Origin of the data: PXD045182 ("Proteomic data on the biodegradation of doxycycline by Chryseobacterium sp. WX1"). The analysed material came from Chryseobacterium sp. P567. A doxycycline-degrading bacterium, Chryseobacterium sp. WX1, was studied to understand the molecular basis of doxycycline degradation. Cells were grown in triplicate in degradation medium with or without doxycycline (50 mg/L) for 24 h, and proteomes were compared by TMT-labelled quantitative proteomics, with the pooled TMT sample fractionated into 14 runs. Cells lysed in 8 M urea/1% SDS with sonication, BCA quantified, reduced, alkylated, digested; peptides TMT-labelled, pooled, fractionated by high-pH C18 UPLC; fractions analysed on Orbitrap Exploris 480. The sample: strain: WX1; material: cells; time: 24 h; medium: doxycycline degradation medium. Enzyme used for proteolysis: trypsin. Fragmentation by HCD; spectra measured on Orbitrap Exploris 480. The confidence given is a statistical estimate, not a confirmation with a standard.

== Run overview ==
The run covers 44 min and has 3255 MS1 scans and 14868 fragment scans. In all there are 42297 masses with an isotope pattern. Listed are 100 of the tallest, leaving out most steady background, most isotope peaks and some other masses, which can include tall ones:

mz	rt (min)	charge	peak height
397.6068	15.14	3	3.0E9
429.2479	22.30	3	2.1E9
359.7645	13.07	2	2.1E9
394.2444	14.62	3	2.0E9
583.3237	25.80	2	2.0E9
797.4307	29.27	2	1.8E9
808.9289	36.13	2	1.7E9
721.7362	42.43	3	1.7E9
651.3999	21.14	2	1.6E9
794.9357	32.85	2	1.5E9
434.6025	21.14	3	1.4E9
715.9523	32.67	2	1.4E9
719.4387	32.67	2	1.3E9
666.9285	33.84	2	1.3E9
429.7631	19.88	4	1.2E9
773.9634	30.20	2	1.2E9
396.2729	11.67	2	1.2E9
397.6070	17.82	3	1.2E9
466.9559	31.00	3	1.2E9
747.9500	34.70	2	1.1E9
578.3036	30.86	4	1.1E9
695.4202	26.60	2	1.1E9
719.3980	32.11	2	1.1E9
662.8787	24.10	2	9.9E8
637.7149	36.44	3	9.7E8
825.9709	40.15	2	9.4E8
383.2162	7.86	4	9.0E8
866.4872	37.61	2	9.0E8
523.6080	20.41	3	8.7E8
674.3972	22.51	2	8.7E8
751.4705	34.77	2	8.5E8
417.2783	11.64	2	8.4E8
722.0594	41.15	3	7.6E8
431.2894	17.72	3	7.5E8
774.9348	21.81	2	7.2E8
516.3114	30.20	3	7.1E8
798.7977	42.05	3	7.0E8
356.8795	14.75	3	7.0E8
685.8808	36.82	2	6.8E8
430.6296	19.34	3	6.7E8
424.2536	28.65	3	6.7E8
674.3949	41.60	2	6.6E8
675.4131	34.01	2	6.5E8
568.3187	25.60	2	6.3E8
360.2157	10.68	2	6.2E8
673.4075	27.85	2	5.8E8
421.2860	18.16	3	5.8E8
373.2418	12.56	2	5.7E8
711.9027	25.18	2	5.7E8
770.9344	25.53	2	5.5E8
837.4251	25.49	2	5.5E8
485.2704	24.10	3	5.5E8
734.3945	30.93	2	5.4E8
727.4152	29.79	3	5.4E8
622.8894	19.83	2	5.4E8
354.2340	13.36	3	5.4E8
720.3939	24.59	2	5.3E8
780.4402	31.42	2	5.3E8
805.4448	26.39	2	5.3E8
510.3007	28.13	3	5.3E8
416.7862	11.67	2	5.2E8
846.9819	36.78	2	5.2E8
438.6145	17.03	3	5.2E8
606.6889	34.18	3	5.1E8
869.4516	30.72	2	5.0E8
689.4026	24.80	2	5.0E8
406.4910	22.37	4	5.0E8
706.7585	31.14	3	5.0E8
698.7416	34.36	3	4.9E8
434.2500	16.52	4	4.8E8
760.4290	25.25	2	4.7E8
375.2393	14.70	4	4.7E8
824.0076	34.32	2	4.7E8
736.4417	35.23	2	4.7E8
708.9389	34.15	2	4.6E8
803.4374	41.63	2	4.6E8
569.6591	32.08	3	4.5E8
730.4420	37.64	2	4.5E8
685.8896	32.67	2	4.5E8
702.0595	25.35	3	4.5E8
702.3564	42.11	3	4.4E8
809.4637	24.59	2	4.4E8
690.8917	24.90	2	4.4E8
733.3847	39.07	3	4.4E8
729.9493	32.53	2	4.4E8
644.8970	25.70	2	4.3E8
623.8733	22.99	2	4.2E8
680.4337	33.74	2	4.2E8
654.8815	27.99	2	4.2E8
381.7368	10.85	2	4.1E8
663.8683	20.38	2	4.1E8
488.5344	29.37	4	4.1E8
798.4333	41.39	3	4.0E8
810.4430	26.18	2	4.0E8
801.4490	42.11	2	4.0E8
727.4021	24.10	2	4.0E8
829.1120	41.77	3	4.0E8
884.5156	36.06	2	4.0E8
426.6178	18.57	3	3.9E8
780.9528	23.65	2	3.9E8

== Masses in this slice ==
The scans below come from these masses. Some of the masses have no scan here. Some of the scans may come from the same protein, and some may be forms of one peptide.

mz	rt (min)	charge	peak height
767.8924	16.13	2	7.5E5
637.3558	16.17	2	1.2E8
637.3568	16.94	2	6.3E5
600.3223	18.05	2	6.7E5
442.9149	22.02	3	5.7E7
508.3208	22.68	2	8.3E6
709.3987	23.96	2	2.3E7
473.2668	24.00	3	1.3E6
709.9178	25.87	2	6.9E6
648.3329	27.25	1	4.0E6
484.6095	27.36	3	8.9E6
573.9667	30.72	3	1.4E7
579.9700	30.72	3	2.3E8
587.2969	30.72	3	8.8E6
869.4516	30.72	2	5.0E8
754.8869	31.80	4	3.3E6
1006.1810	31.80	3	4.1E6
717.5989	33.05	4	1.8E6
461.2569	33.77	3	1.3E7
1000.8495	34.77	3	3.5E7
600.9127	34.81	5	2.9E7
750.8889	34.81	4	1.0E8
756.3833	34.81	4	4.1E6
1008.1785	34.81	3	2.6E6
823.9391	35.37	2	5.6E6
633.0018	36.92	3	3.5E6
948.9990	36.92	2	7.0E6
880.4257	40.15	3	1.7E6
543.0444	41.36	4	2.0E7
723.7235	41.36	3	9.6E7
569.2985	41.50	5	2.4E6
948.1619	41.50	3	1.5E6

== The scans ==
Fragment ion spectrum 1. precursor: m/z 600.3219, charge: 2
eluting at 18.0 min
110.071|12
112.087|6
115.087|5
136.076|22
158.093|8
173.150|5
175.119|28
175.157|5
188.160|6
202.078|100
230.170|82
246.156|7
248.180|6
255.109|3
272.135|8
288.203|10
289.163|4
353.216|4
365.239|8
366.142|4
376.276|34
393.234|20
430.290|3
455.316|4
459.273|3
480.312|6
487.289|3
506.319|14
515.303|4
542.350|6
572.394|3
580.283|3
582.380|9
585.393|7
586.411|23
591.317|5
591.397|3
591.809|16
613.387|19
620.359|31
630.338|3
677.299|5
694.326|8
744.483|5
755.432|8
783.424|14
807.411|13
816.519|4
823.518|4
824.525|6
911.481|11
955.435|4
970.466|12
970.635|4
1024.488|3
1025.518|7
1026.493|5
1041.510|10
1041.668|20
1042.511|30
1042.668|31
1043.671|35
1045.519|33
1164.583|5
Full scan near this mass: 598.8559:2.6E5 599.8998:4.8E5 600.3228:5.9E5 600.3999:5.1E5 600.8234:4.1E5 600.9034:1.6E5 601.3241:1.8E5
Assignments:
* 175.119 = y1+ +R
* 289.163 = y2+ +N
* 580.283 = y4+ +YQ
* 694.326 = y5+ +N
* 807.411 = y6+ +L
* 393.234 = b1+ +(+229.16)-Y
* 506.319 = b2+ +L
* 620.359 = b3+ +N
* 783.424 = b4+ +Y
* 911.481 = b5+ +Q
* 1025.518 = b6+ +N
* 158.093 = y1-NH3+
* 272.135 = y2-NH3+
* 677.299 = y5-NH3+
* 365.239 = a1+
* 755.432 = a4+
* 591.317 = parent-H2O++
* 591.809 = parent-NH3++
* 112.087 = imm. R-NH3
* 136.076 = imm. Y
* 230.170 = cleaved tag
Rank 1: (+229.16)-YLNYQNR [0.99]

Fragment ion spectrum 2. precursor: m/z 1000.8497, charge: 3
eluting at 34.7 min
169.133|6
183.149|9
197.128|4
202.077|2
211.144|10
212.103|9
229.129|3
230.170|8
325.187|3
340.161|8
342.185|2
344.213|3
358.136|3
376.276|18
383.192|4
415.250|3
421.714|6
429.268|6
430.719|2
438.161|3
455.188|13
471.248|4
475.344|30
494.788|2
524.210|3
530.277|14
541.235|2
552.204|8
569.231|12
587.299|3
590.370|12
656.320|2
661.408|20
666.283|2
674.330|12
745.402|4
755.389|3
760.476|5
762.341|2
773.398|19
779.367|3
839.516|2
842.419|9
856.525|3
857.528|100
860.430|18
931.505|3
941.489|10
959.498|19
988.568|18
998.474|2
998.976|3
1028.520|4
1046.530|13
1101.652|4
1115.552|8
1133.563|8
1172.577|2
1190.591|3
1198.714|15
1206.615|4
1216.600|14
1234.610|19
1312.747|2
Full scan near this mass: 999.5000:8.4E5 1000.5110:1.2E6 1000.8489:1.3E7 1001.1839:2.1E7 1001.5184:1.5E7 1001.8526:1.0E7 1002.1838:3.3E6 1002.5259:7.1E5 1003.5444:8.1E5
Assignments:
* 376.276 = y1+ +K(+229.16)
* 475.344 = y2+ +V
* 590.370 = y3+ +D
* 661.408 = y4+ +A
* 760.476 = y5+ +V
* 857.528 = y6+ +P
* 429.268 = y6++
* 988.568 = y7+ +M
* 494.788 = y7++
* 1101.652 = y8+ +L
* 1198.714 = y9+ +P
* 1312.747 = y10+ +N
* 344.213 = b1+ +(+229.16)-N
* 415.250 = b2+ +A
* 530.277 = b3+ +D
* 587.299 = b4+ +G
* 674.330 = b5+ +S
* 773.398 = b6+ +V
* 860.430 = b7+ +S
* 959.498 = b8+ +V
* 1046.530 = b9+ +S
* 1133.563 = b10+ +S
* 1234.610 = b11+ +T
* 839.516 = y6-H2O+
* 656.320 = b5-H2O+
* 755.389 = b6-H2O+
* 842.419 = b7-H2O+
* 941.489 = b8-H2O+
* 1028.520 = b9-H2O+
* 1115.552 = b10-H2O+
* 1216.600 = b11-H2O+
* 745.402 = a6+
* 931.505 = a8+
* 1206.615 = a11+
* 169.133 = internal PV-CO
* 183.149 = internal PL-CO
* 197.128 = internal PV
* 211.144 = internal PL
* 212.103 = internal PN
* 325.187 = internal NPL
* 340.161 = internal PNQ
* 342.185 = internal PLM
* 358.136 = internal NQD
* 383.192 = internal PVAD
* 455.188 = internal PNQD
* 569.231 = internal PNQDN
* 666.283 = internal PNQDNP
* 230.170 = cleaved tag
Rank 1: (+229.16)-NADGSVSVSSTPNQDNPLMPVADVK(+229.16) [0.99]

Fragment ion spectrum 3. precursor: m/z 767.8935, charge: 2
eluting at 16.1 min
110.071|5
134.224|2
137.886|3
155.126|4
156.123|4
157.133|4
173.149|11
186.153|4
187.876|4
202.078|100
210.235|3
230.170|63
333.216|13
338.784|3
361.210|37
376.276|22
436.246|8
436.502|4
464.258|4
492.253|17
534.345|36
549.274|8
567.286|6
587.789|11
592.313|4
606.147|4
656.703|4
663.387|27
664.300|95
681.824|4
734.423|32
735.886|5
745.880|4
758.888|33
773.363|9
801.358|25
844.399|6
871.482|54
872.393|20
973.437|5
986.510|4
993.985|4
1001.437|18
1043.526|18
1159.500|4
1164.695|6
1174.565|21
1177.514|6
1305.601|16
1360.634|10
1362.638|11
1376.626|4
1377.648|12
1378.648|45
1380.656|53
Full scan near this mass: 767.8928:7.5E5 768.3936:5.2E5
Assignments:
* 376.276 = y1+ +K(+229.16)
* 534.345 = y3+ +GT
* 663.387 = y4+ +E
* 734.423 = y5+ +A
* 871.482 = y6+ +H
* 436.246 = y6++
* 986.510 = y7+ +D
* 1043.526 = y8+ +G
* 1174.565 = y9+ +M
* 587.789 = y9++
* 361.210 = b1+ +(+229.16)-M
* 492.253 = b2+ +M
* 549.274 = b3+ +G
* 664.300 = b4+ +D
* 801.358 = b5+ +H
* 872.393 = b6+ +A
* 1001.437 = b7+ +E
* 1159.500 = b9+ +GT
* 333.216 = a1+
* 464.258 = a2+
* 773.363 = a5+
* 844.399 = a6+
* 973.437 = a7+
* 758.888 = parent-H2O++
* 110.071 = imm. H
* 230.170 = cleaved tag
Rank 1: (+229.16)-MMGDHAEGTK(+229.16) [0.99]

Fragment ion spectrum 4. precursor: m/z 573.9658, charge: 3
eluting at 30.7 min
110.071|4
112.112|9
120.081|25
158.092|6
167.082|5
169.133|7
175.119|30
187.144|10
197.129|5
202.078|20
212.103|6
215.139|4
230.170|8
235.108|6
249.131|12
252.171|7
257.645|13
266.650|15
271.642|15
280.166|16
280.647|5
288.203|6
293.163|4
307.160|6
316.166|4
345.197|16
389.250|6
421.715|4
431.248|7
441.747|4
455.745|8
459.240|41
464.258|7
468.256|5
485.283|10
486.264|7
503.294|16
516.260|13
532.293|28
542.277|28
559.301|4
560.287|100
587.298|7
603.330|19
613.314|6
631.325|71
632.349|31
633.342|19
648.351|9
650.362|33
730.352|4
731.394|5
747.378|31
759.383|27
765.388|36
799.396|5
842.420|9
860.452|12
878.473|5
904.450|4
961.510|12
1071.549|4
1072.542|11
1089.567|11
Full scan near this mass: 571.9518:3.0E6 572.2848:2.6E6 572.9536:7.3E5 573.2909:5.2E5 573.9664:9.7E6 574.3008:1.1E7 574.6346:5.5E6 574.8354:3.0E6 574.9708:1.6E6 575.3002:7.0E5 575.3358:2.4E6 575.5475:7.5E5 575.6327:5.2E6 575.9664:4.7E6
Assignments:
* 175.119 = y1+ +R
* 288.203 = y2+ +L
* 389.250 = y3+ +T
* 503.294 = y4+ +N
* 650.362 = y5+ +F
* 765.388 = y6+ +D
* 878.473 = y7+ +L
* 961.510 = y8+ +T(-18.01)
* 1089.567 = y9+ +Q
* 345.197 = b1+ +(+229.16)-D
* 459.240 = b2+ +N
* 560.287 = b3+ +T
* 631.325 = b4+ +A
* 759.383 = b5+ +Q
* 842.420 = b6+ +T(-18.01)
* 158.092 = y1-NH3+
* 485.283 = y4-H2O+
* 486.264 = y4-NH3+
* 632.349 = y5-H2O+
* 747.378 = y6-H2O+
* 1071.549 = y9-H2O+
* 1072.542 = y9-NH3+
* 542.277 = b3-H2O+
* 613.314 = b4-H2O+
* 431.248 = a2+
* 532.293 = a3+
* 603.330 = a4+
* 860.452 = parent++
* 169.133 = internal T(-18.01)L-CO
* 187.144 = internal TL-CO
* 197.129 = internal T(-18.01)L
* 212.103 = internal QT(-18.01)
* 215.139 = internal TL
* 120.081 = imm. F
* 230.170 = cleaved tag
Rank 1: (+229.16)-DNTAQT(-18.01)LDFNTLR [0.75]; (+229.16)-DNTAQTLD(-18.01)FNTLR [0.10]

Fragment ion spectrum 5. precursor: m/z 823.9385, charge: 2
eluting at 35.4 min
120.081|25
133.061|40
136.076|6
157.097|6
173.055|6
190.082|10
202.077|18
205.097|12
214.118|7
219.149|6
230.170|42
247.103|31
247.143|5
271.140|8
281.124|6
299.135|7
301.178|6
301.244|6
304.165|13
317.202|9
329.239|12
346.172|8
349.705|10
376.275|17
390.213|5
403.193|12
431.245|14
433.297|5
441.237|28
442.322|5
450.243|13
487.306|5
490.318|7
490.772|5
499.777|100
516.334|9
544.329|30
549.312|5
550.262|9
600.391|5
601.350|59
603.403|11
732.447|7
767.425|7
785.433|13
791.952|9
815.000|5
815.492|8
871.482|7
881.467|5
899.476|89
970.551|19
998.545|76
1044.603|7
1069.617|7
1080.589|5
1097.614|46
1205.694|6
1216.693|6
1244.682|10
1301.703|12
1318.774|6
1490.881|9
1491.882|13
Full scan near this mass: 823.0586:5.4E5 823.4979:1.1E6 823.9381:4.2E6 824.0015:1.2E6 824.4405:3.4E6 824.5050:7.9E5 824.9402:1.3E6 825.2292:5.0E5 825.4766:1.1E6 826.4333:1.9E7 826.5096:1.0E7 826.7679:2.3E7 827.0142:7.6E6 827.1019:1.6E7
Assignments:
* 133.061 = y1+ +N
* 190.082 = y2+ +G
* 247.103 = y3+ +G
* 346.172 = y4+ +V
* 403.193 = y5+ +G
* 550.262 = y6+ +F
* 317.202 = b1+ +(+229.16)-S
* 431.245 = b2+ +N
* 544.329 = b3+ +L
* 601.350 = b4+ +G
* 785.433 = b6+ +PS
* 899.476 = b7+ +N
* 998.545 = b8+ +V
* 1097.614 = b9+ +V
* 1244.682 = b10+ +F
* 1301.703 = b11+ +G
* 173.055 = y2-NH3+
* 767.425 = b6-H2O+
* 881.467 = b7-H2O+
* 1080.589 = b9-NH3+
* 516.334 = a3+
* 871.482 = a7+
* 970.551 = a8+
* 1069.617 = a9+
* 1216.693 = a10+
* 157.097 = internal GV
* 205.097 = internal FG
* 214.118 = internal NV
* 219.149 = internal VF-CO
* 247.143 = internal VF
* 271.140 = internal GVGG
* 281.124 = internal PSN-H2O
* 299.135 = internal PSN
* 304.165 = internal VFG
* 120.081 = imm. F
* 230.170 = cleaved tag
Rank 1: (+229.16)-SNLGPSNVVFGVGGN [0.99]

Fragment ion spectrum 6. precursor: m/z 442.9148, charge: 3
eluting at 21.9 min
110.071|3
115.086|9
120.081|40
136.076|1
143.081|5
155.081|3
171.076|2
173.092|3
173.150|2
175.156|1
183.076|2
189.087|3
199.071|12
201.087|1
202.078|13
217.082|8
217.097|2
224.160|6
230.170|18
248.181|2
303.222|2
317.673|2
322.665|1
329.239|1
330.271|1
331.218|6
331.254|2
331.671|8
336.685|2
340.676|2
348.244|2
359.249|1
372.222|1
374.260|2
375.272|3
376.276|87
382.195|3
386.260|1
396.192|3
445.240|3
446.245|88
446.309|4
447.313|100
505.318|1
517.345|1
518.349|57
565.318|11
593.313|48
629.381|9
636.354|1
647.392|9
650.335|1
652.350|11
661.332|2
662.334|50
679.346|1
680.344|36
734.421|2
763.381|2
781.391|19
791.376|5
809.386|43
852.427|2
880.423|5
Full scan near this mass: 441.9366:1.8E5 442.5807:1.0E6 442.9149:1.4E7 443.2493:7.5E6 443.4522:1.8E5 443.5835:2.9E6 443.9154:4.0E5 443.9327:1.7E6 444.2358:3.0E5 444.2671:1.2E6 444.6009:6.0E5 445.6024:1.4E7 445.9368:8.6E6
Assignments: no ion series assigned
Rank 1: not identified

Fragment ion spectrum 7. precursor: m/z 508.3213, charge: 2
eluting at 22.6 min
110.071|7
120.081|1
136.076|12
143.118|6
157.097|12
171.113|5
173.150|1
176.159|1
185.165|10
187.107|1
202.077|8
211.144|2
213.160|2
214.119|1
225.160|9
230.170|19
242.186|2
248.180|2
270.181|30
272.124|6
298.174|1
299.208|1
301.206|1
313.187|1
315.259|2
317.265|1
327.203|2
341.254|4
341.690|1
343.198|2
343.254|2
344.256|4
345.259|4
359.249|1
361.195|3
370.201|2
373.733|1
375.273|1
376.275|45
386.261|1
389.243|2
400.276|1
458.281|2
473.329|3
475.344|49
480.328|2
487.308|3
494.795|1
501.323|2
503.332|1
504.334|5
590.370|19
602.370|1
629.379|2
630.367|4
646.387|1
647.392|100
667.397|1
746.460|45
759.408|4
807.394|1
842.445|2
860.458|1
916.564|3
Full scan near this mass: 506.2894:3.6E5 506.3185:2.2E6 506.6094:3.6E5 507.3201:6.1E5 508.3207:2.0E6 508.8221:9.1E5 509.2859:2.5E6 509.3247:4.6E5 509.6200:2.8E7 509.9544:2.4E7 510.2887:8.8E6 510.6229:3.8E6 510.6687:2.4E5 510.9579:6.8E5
Assignments:
* 376.275 = y1+ +K(+229.16)
* 475.344 = y2+ +V
* 590.370 = y3+ +D
* 647.392 = y4+ +G
* 746.460 = y5+ +V
* 373.733 = y5++
* 916.564 = y7+ +GI
* 157.097 = b2+ +VG
* 270.181 = b3+ +I
* 359.249 = y1-NH3+
* 629.379 = y4-H2O+
* 630.367 = y4-NH3+
* 242.186 = a3+
* 143.118 = internal GI-CO
* 171.113 = internal GI
* 185.165 = internal IV-CO
* 213.160 = internal IV
* 272.124 = internal VGD
* 327.203 = internal GIVG
* 230.170 = cleaved tag
Rank 1: VGIVGDVK(+229.16) [0.99]

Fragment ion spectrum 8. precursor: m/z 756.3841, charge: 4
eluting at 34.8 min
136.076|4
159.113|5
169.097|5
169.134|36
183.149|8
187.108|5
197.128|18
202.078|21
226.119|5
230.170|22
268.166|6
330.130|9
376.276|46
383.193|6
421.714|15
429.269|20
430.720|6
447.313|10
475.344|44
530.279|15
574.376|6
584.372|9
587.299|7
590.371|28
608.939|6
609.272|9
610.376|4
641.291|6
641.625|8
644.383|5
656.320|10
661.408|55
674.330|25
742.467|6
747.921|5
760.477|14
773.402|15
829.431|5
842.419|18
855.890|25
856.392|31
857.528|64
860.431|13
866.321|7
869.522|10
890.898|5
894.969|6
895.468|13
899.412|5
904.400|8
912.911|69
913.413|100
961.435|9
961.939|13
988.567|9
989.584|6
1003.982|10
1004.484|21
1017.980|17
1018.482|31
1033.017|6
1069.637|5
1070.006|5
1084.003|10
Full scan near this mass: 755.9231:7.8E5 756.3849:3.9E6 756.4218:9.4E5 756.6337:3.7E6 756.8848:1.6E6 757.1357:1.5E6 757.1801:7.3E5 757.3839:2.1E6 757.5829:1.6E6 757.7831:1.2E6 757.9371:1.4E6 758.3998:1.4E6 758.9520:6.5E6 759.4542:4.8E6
Relative to scan 2, this peptide measures about 21.98 Da heavier. The peaks in common include scan 2's y1+, y2+, y3+, y4+, y5+, y6+, y6++ and y7+.
Assignments:
* 376.276 = y1+ +K(+229.16)
* 475.344 = y2+ +V
* 590.371 = y3+ +D
* 661.408 = y4+ +A
* 760.477 = y5+ +V
* 857.528 = y6+ +P
* 429.269 = y6++
* 988.567 = y7+ +M
* 530.279 = b3+ +(+229.16)-NAD
* 587.299 = b4+ +G
* 674.330 = b5+ +S
* 773.402 = b6+ +V
* 860.431 = b7+ +S
* 644.383 = y4-NH3+
* 742.467 = y5-H2O+
* 656.320 = b5-H2O+
* 842.419 = b7-H2O+
* 268.166 = internal PVA
* 383.193 = internal PVAD
* 230.170 = cleaved tag
Rank 1: (+229.16)-NADGSVSVSSTPNQDNPLMPVADVK(+229.16) with a sodium ion in place of a proton (+21.982 Da) (unlocalised) [0.90]

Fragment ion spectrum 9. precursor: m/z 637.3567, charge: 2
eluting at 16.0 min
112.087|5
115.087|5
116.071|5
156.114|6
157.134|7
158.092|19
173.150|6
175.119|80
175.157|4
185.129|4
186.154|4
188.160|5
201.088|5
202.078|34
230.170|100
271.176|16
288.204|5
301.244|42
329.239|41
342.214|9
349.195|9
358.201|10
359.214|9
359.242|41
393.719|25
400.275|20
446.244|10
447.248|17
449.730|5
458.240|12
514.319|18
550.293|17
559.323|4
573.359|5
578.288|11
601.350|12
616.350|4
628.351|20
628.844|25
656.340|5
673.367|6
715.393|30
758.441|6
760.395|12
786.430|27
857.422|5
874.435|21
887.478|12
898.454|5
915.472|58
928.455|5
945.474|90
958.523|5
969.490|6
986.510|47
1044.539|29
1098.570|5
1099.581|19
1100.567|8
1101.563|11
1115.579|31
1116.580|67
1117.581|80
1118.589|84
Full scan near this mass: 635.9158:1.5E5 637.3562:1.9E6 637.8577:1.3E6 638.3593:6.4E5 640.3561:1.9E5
Assignments:
* 175.119 = y1+ +R
* 288.204 = y2+ +L
* 359.242 = y3+ +A
* 559.323 = y5+ +AE
* 673.367 = y6+ +N
* 760.395 = y7+ +S
* 874.435 = y8+ +N
* 945.474 = y9+ +A
* 329.239 = b1+ +(+229.16)-V
* 400.275 = b2+ +A
* 514.319 = b3+ +N
* 601.350 = b4+ +S
* 715.393 = b5+ +N
* 786.430 = b6+ +A
* 915.472 = b7+ +E
* 986.510 = b8+ +A
* 158.092 = y1-NH3+
* 271.176 = y2-NH3+
* 342.214 = y3-NH3+
* 656.340 = y6-NH3+
* 928.455 = y9-NH3+
* 898.454 = b7-NH3+
* 969.490 = b8-NH3+
* 301.244 = a1+
* 573.359 = a4+
* 758.441 = a6+
* 887.478 = a7+
* 628.351 = parent-H2O++
* 628.844 = parent-NH3++
* 157.134 = internal AL-CO
* 185.129 = internal AL
* 201.088 = internal AE
* 112.087 = imm. R-NH3
* 230.170 = cleaved tag
Rank 1: (+229.16)-VANSNAEALR [0.99]

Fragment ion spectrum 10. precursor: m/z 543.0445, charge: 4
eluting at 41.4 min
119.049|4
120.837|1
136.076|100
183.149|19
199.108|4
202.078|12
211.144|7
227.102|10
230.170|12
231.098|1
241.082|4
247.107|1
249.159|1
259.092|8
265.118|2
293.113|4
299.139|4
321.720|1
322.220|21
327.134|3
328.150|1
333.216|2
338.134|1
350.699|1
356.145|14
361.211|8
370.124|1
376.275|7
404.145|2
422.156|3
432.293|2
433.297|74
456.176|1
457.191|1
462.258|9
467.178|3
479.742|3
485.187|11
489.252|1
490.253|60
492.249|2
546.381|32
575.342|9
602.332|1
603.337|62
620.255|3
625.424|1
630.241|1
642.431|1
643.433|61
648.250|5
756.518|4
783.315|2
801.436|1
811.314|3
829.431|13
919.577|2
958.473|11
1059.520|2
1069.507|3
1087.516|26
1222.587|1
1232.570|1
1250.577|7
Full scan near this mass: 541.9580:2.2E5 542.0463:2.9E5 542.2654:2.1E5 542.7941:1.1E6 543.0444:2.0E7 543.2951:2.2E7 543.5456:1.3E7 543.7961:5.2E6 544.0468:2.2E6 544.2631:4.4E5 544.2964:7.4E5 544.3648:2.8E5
Assignments:
* 376.275 = y1+ +K(+229.16)
* 433.297 = y2+ +G
* 546.381 = y3+ +I
* 643.433 = y4+ +P
* 322.220 = y4++
* 756.518 = y5+ +L
* 919.577 = y6+ +Y
* 361.211 = b1+ +(+229.16)-M
* 490.253 = b2+ +E
* 603.337 = b3+ +I
* 829.431 = b5+ +PE
* 958.473 = b6+ +E
* 1087.516 = b7+ +E
* 1250.577 = b8+ +Y
* 625.424 = y4-H2O+
* 1069.507 = b7-H2O+
* 1232.570 = b8-H2O+
* 333.216 = a1+
* 462.258 = a2+
* 575.342 = a3+
* 801.436 = a5+
* 1059.520 = a7+
* 1222.587 = a8+
* 183.149 = internal IP-CO
* 199.108 = internal PE-CO
* 211.144 = internal IP
* 227.102 = internal PE
* 231.098 = internal EE-CO
* 241.082 = internal EE-H2O
* 259.092 = internal EE
* 265.118 = internal EY-CO
* 293.113 = internal EY
* 299.139 = internal YY-CO
* 327.134 = internal YY
* 338.134 = internal PEE-H2O
* 356.145 = internal PEE
* 404.145 = internal EEY-H2O
* 422.156 = internal EEY
* 456.176 = internal EYY
* 485.187 = internal PEEE
* 648.250 = internal PEEEY
* 811.314 = internal PEEEYY
* 136.076 = imm. Y
* 230.170 = cleaved tag
Rank 1: (+229.16)-MEIPEEEYYLPIGK(+229.16) [0.99]

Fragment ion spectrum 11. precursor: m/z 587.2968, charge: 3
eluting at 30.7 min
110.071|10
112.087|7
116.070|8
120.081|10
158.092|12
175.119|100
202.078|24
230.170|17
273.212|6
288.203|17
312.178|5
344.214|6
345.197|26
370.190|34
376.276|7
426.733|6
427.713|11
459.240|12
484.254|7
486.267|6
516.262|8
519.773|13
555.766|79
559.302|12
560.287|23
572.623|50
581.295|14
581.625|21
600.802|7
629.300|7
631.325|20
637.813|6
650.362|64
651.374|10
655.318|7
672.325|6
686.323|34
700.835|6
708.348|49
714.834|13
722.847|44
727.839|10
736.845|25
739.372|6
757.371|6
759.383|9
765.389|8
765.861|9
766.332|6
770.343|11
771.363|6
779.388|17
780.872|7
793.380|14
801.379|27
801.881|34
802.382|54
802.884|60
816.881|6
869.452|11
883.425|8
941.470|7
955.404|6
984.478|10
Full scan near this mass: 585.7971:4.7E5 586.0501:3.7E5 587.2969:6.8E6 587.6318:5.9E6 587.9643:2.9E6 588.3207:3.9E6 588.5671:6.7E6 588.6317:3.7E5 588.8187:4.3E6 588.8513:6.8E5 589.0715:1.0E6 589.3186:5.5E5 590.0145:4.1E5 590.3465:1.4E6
Assignments:
* 175.119 = y1+ +R
* 288.203 = y2+ +L
* 650.362 = y5+ +FNT
* 600.802 = y10++
* 708.348 = y12++ +NT
* 345.197 = b1+ +(+229.16)-D
* 459.240 = b2+ +N
* 560.287 = b3+ +T
* 631.325 = b4+ +A
* 759.383 = b5+ +Q
* 158.092 = y1-NH3+
* 486.267 = y4-NH3+
* 770.343 = y6-NH3+
* 883.425 = y7-NH3+
* 984.478 = y8-NH3+
* 581.295 = parent-H2O+++
* 581.625 = parent-NH3+++
* 112.087 = imm. R-NH3
* 120.081 = imm. F
* 230.170 = cleaved tag
Rank 1: (+229.16)-DNTAQTLDFNTLR plus a sodium ion in place of a proton (+21.982 Da), site not determined [0.90]

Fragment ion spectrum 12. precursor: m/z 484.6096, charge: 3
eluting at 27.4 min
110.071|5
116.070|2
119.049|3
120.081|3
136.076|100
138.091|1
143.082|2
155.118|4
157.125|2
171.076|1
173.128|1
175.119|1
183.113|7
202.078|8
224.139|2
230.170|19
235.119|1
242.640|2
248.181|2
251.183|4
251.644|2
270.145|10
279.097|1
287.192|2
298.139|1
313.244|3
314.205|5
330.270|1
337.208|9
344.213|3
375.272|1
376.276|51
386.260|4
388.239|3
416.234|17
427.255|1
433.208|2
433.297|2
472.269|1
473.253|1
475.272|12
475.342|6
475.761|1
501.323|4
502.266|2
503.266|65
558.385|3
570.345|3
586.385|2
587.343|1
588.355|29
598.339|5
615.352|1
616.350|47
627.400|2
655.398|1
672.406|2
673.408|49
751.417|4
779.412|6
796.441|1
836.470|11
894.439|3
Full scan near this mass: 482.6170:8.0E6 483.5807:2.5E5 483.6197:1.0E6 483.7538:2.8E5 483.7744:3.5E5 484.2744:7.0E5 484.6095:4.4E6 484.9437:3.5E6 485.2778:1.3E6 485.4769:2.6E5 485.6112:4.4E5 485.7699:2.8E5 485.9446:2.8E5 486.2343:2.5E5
Assignments:
* 376.276 = y1+ +K(+229.16)
* 475.342 = y2+ +V
* 558.385 = y3+ +T(-18.01)
* 673.408 = y4+ +D
* 337.208 = y4++
* 836.470 = y5+ +Y
* 287.192 = b1+ +(+229.16)-G
* 416.234 = b2+ +E
* 503.266 = b3+ +S
* 616.350 = b4+ +L
* 779.412 = b5+ +Y
* 894.439 = b6+ +D
* 655.398 = y4-H2O+
* 598.339 = b4-H2O+
* 388.239 = a2+
* 475.272 = a3+
* 588.355 = a4+
* 751.417 = a5+
* 155.118 = internal T(-18.01)V-CO
* 183.113 = internal T(-18.01)V
* 279.097 = internal YD
* 298.139 = internal DT(-18.01)V
* 136.076 = imm. Y
* 230.170 = cleaved tag
Rank 1: (+229.16)-GESLYDT(-18.01)VK(+229.16) [0.90]

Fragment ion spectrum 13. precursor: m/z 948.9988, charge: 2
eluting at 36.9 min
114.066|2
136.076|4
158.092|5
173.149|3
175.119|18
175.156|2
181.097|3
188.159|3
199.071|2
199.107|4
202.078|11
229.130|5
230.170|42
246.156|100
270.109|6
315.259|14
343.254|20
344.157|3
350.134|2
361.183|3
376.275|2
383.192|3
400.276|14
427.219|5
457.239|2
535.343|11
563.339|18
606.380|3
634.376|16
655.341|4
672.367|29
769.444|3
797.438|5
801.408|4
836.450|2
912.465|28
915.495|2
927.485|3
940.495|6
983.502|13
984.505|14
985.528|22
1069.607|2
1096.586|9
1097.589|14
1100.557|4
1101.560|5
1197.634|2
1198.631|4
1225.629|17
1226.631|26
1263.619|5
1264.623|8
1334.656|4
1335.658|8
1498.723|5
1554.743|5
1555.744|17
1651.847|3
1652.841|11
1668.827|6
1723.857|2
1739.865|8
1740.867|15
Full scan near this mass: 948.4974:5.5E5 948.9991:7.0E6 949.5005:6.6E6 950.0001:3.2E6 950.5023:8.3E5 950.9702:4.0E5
Assignments:
* 175.119 = y1+ +R
* 246.156 = y2+ +A
* 361.183 = y3+ +D
* 672.367 = y6+ +PTI
* 801.408 = y7+ +E
* 985.528 = y9+ +AL
* 1100.557 = y10+ +D
* 1263.619 = y11+ +Y
* 1334.656 = y12+ +A
* 1554.743 = y14+ +GY
* 343.254 = b1+ +(+229.16)-L
* 400.276 = b2+ +G
* 563.339 = b3+ +Y
* 634.376 = b4+ +A
* 797.438 = b5+ +Y
* 912.465 = b6+ +D
* 983.502 = b7+ +A
* 1096.586 = b8+ +L
* 1225.629 = b9+ +E
* 1651.847 = b13+
* 158.092 = y1-NH3+
* 229.130 = y2-NH3+
* 344.157 = y3-NH3+
* 457.239 = y4-NH3+
* 655.341 = y6-NH3+
* 315.259 = a1+
* 535.343 = a3+
* 606.380 = a4+
* 769.444 = a5+
* 1197.634 = a9+
* 181.097 = internal PT-H2O
* 199.107 = internal PT
* 350.134 = internal AYD
* 427.219 = internal PTID
* 136.076 = imm. Y
* 230.170 = cleaved tag
* 984.505 = b7+ isotope
* 1101.560 = y10+ isotope
* 1264.623 = y11+ isotope
Rank 1: (+229.16)-LGYAYDALEPTIDAR [0.99]

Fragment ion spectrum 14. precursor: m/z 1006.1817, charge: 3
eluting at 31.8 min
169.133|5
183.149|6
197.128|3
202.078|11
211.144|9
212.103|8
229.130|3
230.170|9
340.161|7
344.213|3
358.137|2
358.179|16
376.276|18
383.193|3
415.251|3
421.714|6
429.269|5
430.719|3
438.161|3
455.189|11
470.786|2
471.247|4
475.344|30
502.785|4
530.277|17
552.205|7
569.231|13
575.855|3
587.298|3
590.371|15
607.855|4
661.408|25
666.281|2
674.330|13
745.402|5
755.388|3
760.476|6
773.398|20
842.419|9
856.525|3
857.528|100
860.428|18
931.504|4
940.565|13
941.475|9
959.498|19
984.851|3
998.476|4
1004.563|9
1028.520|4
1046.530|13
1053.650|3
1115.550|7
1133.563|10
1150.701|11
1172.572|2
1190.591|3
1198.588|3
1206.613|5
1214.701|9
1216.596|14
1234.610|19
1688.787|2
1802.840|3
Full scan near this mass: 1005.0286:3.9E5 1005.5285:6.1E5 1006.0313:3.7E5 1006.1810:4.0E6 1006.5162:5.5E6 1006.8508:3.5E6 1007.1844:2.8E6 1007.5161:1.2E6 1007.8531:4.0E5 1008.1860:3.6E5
Compared with scan 2, the neutral mass is about 16.00 Da heavier. Shared peaks include that scan's b11+, y1+, y2+, y3+, y4+, y5+, y6+ and y6++. Moved by the same mass, divided by the ion's charge: scan 2's y7+ to 1004.563, y7++ to 502.785, y9+ to 1214.701.
Assignments:
* 376.276 = y1+ +K(+229.16)
* 475.344 = y2+ +V
* 590.371 = y3+ +D
* 661.408 = y4+ +A
* 760.476 = y5+ +V
* 857.528 = y6+ +P
* 429.269 = y6++
* 1004.563 = y7+ +M(+15.99)
* 502.785 = y7++
* 1214.701 = y9+ +PL
* 607.855 = y9++
* 344.213 = b1+ +(+229.16)-N
* 415.251 = b2+ +A
* 530.277 = b3+ +D
* 587.298 = b4+ +G
* 674.330 = b5+ +S
* 773.398 = b6+ +V
* 860.428 = b7+ +S
* 959.498 = b8+ +V
* 1046.530 = b9+ +S
* 1133.563 = b10+ +S
* 1234.610 = b11+ +T
* 1688.787 = b15+
* 1802.840 = b16+ +N
* 940.565 = y7-CH4SO+
* 470.786 = y7-CH4SO++
* 1053.650 = y8-CH4SO+
* 1150.701 = y9-CH4SO+
* 575.855 = y9-CH4SO++
* 1206.613 = y21-H2O++
* 755.388 = b6-H2O+
* 842.419 = b7-H2O+
* 1028.520 = b9-H2O+
* 1115.550 = b10-H2O+
* 1216.596 = b11-H2O+
* 745.402 = a6+
* 931.504 = a8+
* 984.851 = parent-CH4SO+++
* 169.133 = internal PV-CO
* 183.149 = internal PL-CO
* 197.128 = internal PV
* 211.144 = internal PL
* 212.103 = internal PN
* 340.161 = internal PNQ
* 358.137 = internal NQD
* 358.179 = internal PLM(+15.99)
* 383.193 = internal PVAD
* 455.189 = internal PNQD
* 569.231 = internal PNQDN
* 666.281 = internal PNQDNP
* 230.170 = cleaved tag
Rank 1: (+229.16)-NADGSVSVSSTPNQDNPLM(+15.99)PVADVK(+229.16) [0.99]

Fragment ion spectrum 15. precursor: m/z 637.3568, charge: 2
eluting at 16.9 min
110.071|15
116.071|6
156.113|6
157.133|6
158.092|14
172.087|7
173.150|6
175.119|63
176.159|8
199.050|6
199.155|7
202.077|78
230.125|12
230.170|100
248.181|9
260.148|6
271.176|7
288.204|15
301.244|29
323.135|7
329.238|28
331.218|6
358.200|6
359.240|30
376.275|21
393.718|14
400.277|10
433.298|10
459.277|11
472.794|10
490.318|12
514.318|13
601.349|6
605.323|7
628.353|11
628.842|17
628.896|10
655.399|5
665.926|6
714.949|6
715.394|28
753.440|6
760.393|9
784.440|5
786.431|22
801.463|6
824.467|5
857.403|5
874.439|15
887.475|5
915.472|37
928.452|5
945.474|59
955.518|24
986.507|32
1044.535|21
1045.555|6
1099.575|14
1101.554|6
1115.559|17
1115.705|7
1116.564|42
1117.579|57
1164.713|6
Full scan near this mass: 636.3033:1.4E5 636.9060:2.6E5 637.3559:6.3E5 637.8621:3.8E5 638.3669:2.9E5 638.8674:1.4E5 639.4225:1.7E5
Same precursor as scan 9. The peaks in common include that scan's b7+, b8+, y1+, y2+, y3+, y7+, y8+ and y9+.
Assignments:
* 175.119 = y1+ +R
* 288.204 = y2+ +L
* 359.240 = y3+ +A
* 760.393 = y7+
* 874.439 = y8+ +N
* 945.474 = y9+ +A
* 329.238 = b1+ +(+229.16)-V
* 400.277 = b2+ +A
* 514.318 = b3+ +N
* 601.349 = b4+ +S
* 715.394 = b5+ +N
* 786.431 = b6+ +A
* 915.472 = b7+ +E
* 986.507 = b8+ +A
* 158.092 = y1-NH3+
* 271.176 = y2-NH3+
* 857.403 = y8-NH3+
* 928.452 = y9-NH3+
* 301.244 = a1+
* 887.475 = a7+
* 628.353 = parent-H2O++
* 628.842 = parent-NH3++
* 230.170 = cleaved tag
Rank 1: (+229.16)-VANSNAEALR [0.99]

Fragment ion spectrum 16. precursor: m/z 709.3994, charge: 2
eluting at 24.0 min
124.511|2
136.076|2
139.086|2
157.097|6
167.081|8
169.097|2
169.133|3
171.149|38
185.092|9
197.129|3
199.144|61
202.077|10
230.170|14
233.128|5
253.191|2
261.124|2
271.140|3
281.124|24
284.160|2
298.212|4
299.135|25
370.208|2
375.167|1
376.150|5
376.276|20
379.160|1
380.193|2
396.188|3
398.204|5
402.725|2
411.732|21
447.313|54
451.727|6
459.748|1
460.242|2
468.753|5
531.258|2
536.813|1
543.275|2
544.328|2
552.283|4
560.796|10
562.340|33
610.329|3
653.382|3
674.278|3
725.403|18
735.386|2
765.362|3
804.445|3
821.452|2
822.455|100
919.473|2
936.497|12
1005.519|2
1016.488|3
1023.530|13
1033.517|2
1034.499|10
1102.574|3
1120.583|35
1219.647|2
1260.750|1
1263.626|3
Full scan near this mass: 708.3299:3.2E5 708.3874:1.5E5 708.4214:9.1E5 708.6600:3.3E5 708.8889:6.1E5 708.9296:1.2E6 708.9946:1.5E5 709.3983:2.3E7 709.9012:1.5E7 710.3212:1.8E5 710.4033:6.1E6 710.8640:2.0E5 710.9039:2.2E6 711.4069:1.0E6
Assignments:
* 376.276 = y1+ +K(+229.16)
* 447.313 = y2+ +A
* 562.340 = y3+ +D
* 725.403 = y4+ +Y
* 822.455 = y5+ +P
* 411.732 = y5++
* 936.497 = y6+ +N
* 468.753 = y6++
* 1023.530 = y7+ +S
* 1120.583 = y8+ +P
* 560.796 = y8++
* 1219.647 = y9+ +V
* 610.329 = y9++
* 199.144 = b2+ +VV
* 298.212 = b3+ +V
* 544.328 = y3-H2O+
* 804.445 = y5-H2O+
* 402.725 = y5-H2O++
* 919.473 = y6-NH3+
* 459.748 = y6-H2O++
* 460.242 = y6-NH3++
* 1005.519 = y7-H2O+
* 1102.574 = y8-H2O+
* 552.283 = y8-NH3++
* 171.149 = a2+
* 157.097 = internal PS-CO
* 167.081 = internal PS-H2O
* 169.133 = internal VP-CO
* 185.092 = internal PS
* 197.129 = internal VP
* 233.128 = internal PY-CO
* 261.124 = internal PY
* 281.124 = internal PSN-H2O
* 284.160 = internal VPS
* 299.135 = internal PSN
* 375.167 = internal NPY
* 376.150 = internal PYD
* 396.188 = internal PSNP
* 398.204 = internal VPSN
* 674.278 = internal PSNPYD
* 136.076 = imm. Y
* 230.170 = cleaved tag
Rank 1: VVVPSNPYDAK(+229.16) [0.99]

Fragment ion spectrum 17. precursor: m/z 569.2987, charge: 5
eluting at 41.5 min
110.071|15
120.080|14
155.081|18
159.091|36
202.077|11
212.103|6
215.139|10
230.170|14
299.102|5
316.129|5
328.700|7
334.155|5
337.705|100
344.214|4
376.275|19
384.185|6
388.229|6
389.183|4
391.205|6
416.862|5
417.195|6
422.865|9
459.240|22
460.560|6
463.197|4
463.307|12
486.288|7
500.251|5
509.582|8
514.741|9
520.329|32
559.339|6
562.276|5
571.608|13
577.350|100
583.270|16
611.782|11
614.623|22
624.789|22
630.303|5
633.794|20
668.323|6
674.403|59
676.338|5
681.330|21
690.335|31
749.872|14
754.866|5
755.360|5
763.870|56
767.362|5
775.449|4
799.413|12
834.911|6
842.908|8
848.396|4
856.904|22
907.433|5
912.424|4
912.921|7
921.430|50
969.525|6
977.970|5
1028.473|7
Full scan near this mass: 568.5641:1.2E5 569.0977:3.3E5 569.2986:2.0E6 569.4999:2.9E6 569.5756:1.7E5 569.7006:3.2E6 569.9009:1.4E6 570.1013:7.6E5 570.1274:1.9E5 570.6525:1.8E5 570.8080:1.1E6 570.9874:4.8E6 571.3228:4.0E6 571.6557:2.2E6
Assignments:
* 376.275 = y1+ +K(+229.16)
* 463.307 = y2+ +S
* 520.329 = y3+ +G
* 577.350 = y4+ +G
* 674.403 = y5+ +P
* 337.705 = y5++
* 775.449 = y6+ +T
* 388.229 = y6++
* 344.214 = b1+ +(+229.16)-N
* 459.240 = b2+ +N(+0.98)
* 630.303 = b5+ +GGG
* 767.362 = b6+ +H
* 384.185 = b6++
* 1028.473 = b8+ +FN
* 514.741 = b8++
* 583.270 = b9++ +H
* 389.183 = b9+++
* 633.794 = b10++ +T
* 422.865 = b10+++
* 690.335 = b11++ +L
* 460.560 = b11+++
* 763.870 = b12++ +F
* 509.582 = b12+++
* 856.904 = b13++ +W
* 571.608 = b13+++
* 921.430 = b14++ +E
* 614.623 = b14+++
* 977.970 = b15++ +I
* 559.339 = y4-H2O+
* 328.700 = y5-H2O++
* 624.789 = b10-H2O++
* 681.330 = b11-H2O++
* 754.866 = b12-H2O++
* 755.360 = b12-NH3++
* 848.396 = b13-NH3++
* 912.424 = b14-H2O++
* 912.921 = b14-NH3++
* 155.081 = internal PG
* 212.103 = internal PGG
* 215.139 = internal TL
* 316.129 = internal WE
* 334.155 = internal FW
* 463.197 = internal FWE
* 110.071 = imm. H
* 120.080 = imm. F
* 159.091 = imm. W
* 230.170 = cleaved tag
Rank 1: (+229.16)-NN(+0.98)GGGHFNHTLFWEILTPGGSK(+229.16) [0.95]

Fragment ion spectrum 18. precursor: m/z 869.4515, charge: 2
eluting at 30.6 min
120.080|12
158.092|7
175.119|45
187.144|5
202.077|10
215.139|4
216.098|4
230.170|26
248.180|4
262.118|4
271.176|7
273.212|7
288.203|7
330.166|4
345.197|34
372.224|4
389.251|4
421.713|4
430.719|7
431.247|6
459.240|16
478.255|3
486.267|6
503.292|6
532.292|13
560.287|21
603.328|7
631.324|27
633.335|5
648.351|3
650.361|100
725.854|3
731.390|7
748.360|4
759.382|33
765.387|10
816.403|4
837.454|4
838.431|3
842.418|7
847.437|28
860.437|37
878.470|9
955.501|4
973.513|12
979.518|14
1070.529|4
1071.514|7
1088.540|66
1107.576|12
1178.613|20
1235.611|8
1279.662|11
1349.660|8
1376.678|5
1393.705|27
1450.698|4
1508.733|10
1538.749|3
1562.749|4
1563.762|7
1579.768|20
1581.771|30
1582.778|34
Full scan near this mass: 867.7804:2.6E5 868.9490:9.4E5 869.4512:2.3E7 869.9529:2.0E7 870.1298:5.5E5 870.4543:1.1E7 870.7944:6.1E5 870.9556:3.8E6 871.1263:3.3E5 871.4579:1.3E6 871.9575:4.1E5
Against scan 11, the neutral mass is about 21.98 Da lighter. Recurring here: that scan's b1+, b2+, b3+, b4+, b5+, y1+, y2+ and y5+.
Assignments:
* 175.119 = y1+ +R
* 288.203 = y2+ +L
* 389.251 = y3+ +T
* 503.292 = y4+ +N
* 650.361 = y5+ +F
* 765.387 = y6+ +D
* 878.470 = y7+ +L
* 979.518 = y8+ +T
* 1107.576 = y9+ +Q
* 1178.613 = y10+ +A
* 1279.662 = y11+ +T
* 1393.705 = y12+ +N
* 345.197 = b1+ +(+229.16)-D
* 459.240 = b2+ +N
* 560.287 = b3+ +T
* 631.324 = b4+ +A
* 759.382 = b5+ +Q
* 860.437 = b6+ +T
* 973.513 = b7+ +L
* 1088.540 = b8+ +D
* 1235.611 = b9+ +F
* 1349.660 = b10+ +N
* 1450.698 = b11+ +T
* 158.092 = y1-NH3+
* 271.176 = y2-NH3+
* 372.224 = y3-NH3+
* 486.267 = y4-NH3+
* 633.335 = y5-NH3+
* 748.360 = y6-NH3+
* 1376.678 = y12-NH3+
* 842.418 = b6-H2O+
* 955.501 = b7-H2O+
* 1070.529 = b8-H2O+
* 1071.514 = b8-NH3+
* 431.247 = a2+
* 532.292 = a3+
* 603.328 = a4+
* 731.390 = a5+
* 187.144 = internal TL-CO
* 215.139 = internal TL
* 216.098 = internal NT
* 262.118 = internal FN
* 330.166 = internal TLD
* 120.080 = imm. F
* 230.170 = cleaved tag
Rank 1: (+229.16)-DNTAQTLDFNTLR [0.99]

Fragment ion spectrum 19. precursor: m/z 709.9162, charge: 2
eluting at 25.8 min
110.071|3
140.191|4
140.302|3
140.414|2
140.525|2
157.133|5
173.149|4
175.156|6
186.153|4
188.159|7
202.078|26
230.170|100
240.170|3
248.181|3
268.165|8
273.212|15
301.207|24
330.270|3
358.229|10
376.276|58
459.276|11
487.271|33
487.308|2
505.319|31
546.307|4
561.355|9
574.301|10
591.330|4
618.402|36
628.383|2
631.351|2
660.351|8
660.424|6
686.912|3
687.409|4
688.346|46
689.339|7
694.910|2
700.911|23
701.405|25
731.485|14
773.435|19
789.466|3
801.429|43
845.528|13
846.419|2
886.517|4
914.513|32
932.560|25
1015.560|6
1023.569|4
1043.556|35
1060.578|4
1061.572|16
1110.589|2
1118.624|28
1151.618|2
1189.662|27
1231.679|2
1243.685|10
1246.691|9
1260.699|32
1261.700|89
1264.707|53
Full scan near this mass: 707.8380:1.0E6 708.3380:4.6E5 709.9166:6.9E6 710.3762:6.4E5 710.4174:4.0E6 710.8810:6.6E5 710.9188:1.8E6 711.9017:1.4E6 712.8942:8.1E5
Assignments:
* 376.276 = y1+ +K(+229.16)
* 505.319 = y2+ +E
* 618.402 = y3+ +L
* 731.485 = y4+ +I
* 845.528 = y5+ +N
* 932.560 = y6+ +S
* 1118.624 = y8+ +GE
* 301.207 = b1+ +(+229.16)-A
* 358.229 = b2+ +G
* 487.271 = b3+ +E
* 574.301 = b4+ +S
* 688.346 = b5+ +N
* 801.429 = b6+ +I
* 914.513 = b7+ +L
* 1043.556 = b8+ +E
* 487.308 = y2-H2O+
* 273.212 = a1+
* 459.276 = a3+
* 546.307 = a4+
* 660.351 = a5+
* 773.435 = a6+
* 886.517 = a7+
* 1015.560 = a8+
* 700.911 = parent-H2O++
* 701.405 = parent-NH3++
* 230.170 = cleaved tag
Rank 1: (+229.16)-AGESNILEK(+229.16) [0.99]

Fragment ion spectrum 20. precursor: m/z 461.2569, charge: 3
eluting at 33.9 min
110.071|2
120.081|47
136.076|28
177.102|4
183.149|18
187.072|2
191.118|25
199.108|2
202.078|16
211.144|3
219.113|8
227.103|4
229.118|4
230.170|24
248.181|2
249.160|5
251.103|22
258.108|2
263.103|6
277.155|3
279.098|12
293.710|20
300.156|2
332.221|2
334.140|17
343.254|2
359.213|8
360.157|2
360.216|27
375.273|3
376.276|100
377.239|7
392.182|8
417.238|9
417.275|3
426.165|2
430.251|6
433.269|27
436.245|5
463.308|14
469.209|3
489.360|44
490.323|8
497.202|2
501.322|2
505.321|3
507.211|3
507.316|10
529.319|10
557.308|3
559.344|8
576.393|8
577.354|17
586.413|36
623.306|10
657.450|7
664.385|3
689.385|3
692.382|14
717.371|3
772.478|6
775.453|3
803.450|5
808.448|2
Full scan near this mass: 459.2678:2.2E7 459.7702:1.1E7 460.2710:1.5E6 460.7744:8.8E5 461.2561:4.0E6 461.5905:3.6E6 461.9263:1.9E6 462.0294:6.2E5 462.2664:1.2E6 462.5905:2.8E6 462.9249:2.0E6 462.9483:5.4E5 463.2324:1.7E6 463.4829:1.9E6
Assignments:
* 376.276 = y1+ +K(+229.16)
* 489.360 = y2+ +I
* 586.413 = y3+ +P
* 293.710 = y3++
* 657.450 = y4+ +A
* 772.478 = y5+ +D
* 219.113 = b2+ +AF
* 334.140 = b3+ +D
* 497.202 = b4+ +Y
* 191.118 = a2+
* 469.209 = a4+
* 183.149 = internal PI-CO
* 187.072 = internal DA
* 211.144 = internal PI
* 229.118 = internal LD
* 249.160 = internal YL-CO
* 251.103 = internal DY-CO
* 263.103 = internal FD
* 277.155 = internal YL
* 279.098 = internal DY
* 300.156 = internal LDA
* 392.182 = internal DYL
* 426.165 = internal FDY
* 507.211 = internal DYLD
* 120.081 = imm. F
* 136.076 = imm. Y
* 230.170 = cleaved tag
Rank 1: AFDYLDAPIK(+229.16) [0.99]

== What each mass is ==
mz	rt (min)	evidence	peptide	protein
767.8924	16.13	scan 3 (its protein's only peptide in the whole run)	(+229.16)-MMGDHAEGTK(+229.16)	Iron-regulated protein (A0A411DLT8) (rests on one peptide)
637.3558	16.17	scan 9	(+229.16)-VANSNAEALR	pyrB
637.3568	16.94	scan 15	(+229.16)-VANSNAEALR	pyrB
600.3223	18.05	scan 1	(+229.16)-YLNYQNR	Superoxide dismutase (A0A411DRE6)
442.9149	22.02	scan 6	no label	-
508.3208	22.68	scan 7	VGIVGDVK(+229.16)	pyrB
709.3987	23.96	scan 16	VVVPSNPYDAK(+229.16)	Pyruvate dehydrogenase complex E1 component subunit beta (A0AAD0YWH7)
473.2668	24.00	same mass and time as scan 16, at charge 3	VVVPSNPYDAK(+229.16)	Pyruvate dehydrogenase complex E1 component subunit beta (A0AAD0YWH7)
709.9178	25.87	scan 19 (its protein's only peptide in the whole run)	(+229.16)-AGESNILEK(+229.16)	CusA/CzcA family heavy metal efflux RND transporter (A0AAD0YVE4) (rests on one peptide)
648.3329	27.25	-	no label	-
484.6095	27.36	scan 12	(+229.16)-GESLYDT(-18.01)VK(+229.16)	pyrB
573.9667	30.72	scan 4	(+229.16)-DNTAQT(-18.01)LDFNTLR (site uncertain)	T9SS type A sorting domain-containing protein (A0A411DSN7)
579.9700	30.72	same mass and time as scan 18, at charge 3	(+229.16)-DNTAQTLDFNTLR	T9SS type A sorting domain-containing protein (A0A411DSN7)
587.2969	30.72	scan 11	(+229.16)-DNTAQTLDFNTLR and a sodium ion in place of a proton (+21.982 Da), position not fixed by the fragments	T9SS type A sorting domain-containing protein (A0A411DSN7)
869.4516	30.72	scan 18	(+229.16)-DNTAQTLDFNTLR	T9SS type A sorting domain-containing protein (A0A411DSN7)
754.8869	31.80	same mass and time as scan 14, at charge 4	(+229.16)-NADGSVSVSSTPNQDNPLM(+15.99)PVADVK(+229.16)	Superoxide dismutase (A0A411DRE6)
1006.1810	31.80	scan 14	(+229.16)-NADGSVSVSSTPNQDNPLM(+15.99)PVADVK(+229.16)	Superoxide dismutase (A0A411DRE6)
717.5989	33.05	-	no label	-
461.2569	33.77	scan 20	AFDYLDAPIK(+229.16)	Pyruvate dehydrogenase complex E1 component subunit beta (A0AAD0YWH7)
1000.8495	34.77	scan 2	(+229.16)-NADGSVSVSSTPNQDNPLMPVADVK(+229.16)	Superoxide dismutase (A0A411DRE6)
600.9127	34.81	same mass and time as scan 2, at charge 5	(+229.16)-NADGSVSVSSTPNQDNPLMPVADVK(+229.16)	Superoxide dismutase (A0A411DRE6)
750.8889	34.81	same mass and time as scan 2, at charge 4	(+229.16)-NADGSVSVSSTPNQDNPLMPVADVK(+229.16)	Superoxide dismutase (A0A411DRE6)
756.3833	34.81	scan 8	(+229.16)-NADGSVSVSSTPNQDNPLMPVADVK(+229.16) + a sodium ion in place of a proton (+21.982 Da) (site open)	Superoxide dismutase (A0A411DRE6)
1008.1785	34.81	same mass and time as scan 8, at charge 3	(+229.16)-NADGSVSVSSTPNQDNPLMPVADVK(+229.16), carrying a sodium ion in place of a proton (+21.982 Da) at an undetermined site	Superoxide dismutase (A0A411DRE6)
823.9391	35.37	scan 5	(+229.16)-SNLGPSNVVFGVGGN	T9SS type A sorting domain-containing protein (A0A411DSN7)
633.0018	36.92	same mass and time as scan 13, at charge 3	(+229.16)-LGYAYDALEPTIDAR	Superoxide dismutase (A0A411DRE6)
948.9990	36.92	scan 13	(+229.16)-LGYAYDALEPTIDAR	Superoxide dismutase (A0A411DRE6)
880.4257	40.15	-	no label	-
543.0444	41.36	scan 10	(+229.16)-MEIPEEEYYLPIGK(+229.16)	Pyruvate dehydrogenase complex E1 component subunit beta (A0AAD0YWH7)
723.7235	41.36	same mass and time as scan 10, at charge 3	(+229.16)-MEIPEEEYYLPIGK(+229.16)	Pyruvate dehydrogenase complex E1 component subunit beta (A0AAD0YWH7)
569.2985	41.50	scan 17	(+229.16)-NN(+0.98)GGGHFNHTLFWEILTPGGSK(+229.16)	a variant or close relative of Superoxide dismutase (A0A411DRE6)
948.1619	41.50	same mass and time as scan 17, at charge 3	(+229.16)-NN(+0.98)GGGHFNHTLFWEILTPGGSK(+229.16)	a variant or close relative of Superoxide dismutase (A0A411DRE6)

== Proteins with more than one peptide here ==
- Scans 1, 2, 8, 13, 14 and 17: 4 peptides of Superoxide dismutase (EU348_17635, A0A411DRE6, Chryseobacterium indologenes) or of its close relatives.
- Scans 4, 5, 11 and 18: 2 peptides of T9SS type A sorting domain-containing protein (EU348_20210, A0A411DSN7, Chryseobacterium indologenes). These scans cover residues 234-248 and 372-384 of its 657 residues.
- Scans 7, 9, 12 and 15: 3 peptides of Aspartate carbamoyltransferase (pyrB, A0AAD0YT14, Chryseobacterium indologenes). These scans cover residues 75-83, 146-153 and 157-166 of its 296 residues.
- Scans 10, 16 and 20: 3 peptides of Pyruvate dehydrogenase complex E1 component subunit beta (EG352_10805, A0AAD0YWH7, Chryseobacterium indologenes). These scans cover residues 145-155, 181-194 and 280-289 of its 326 residues.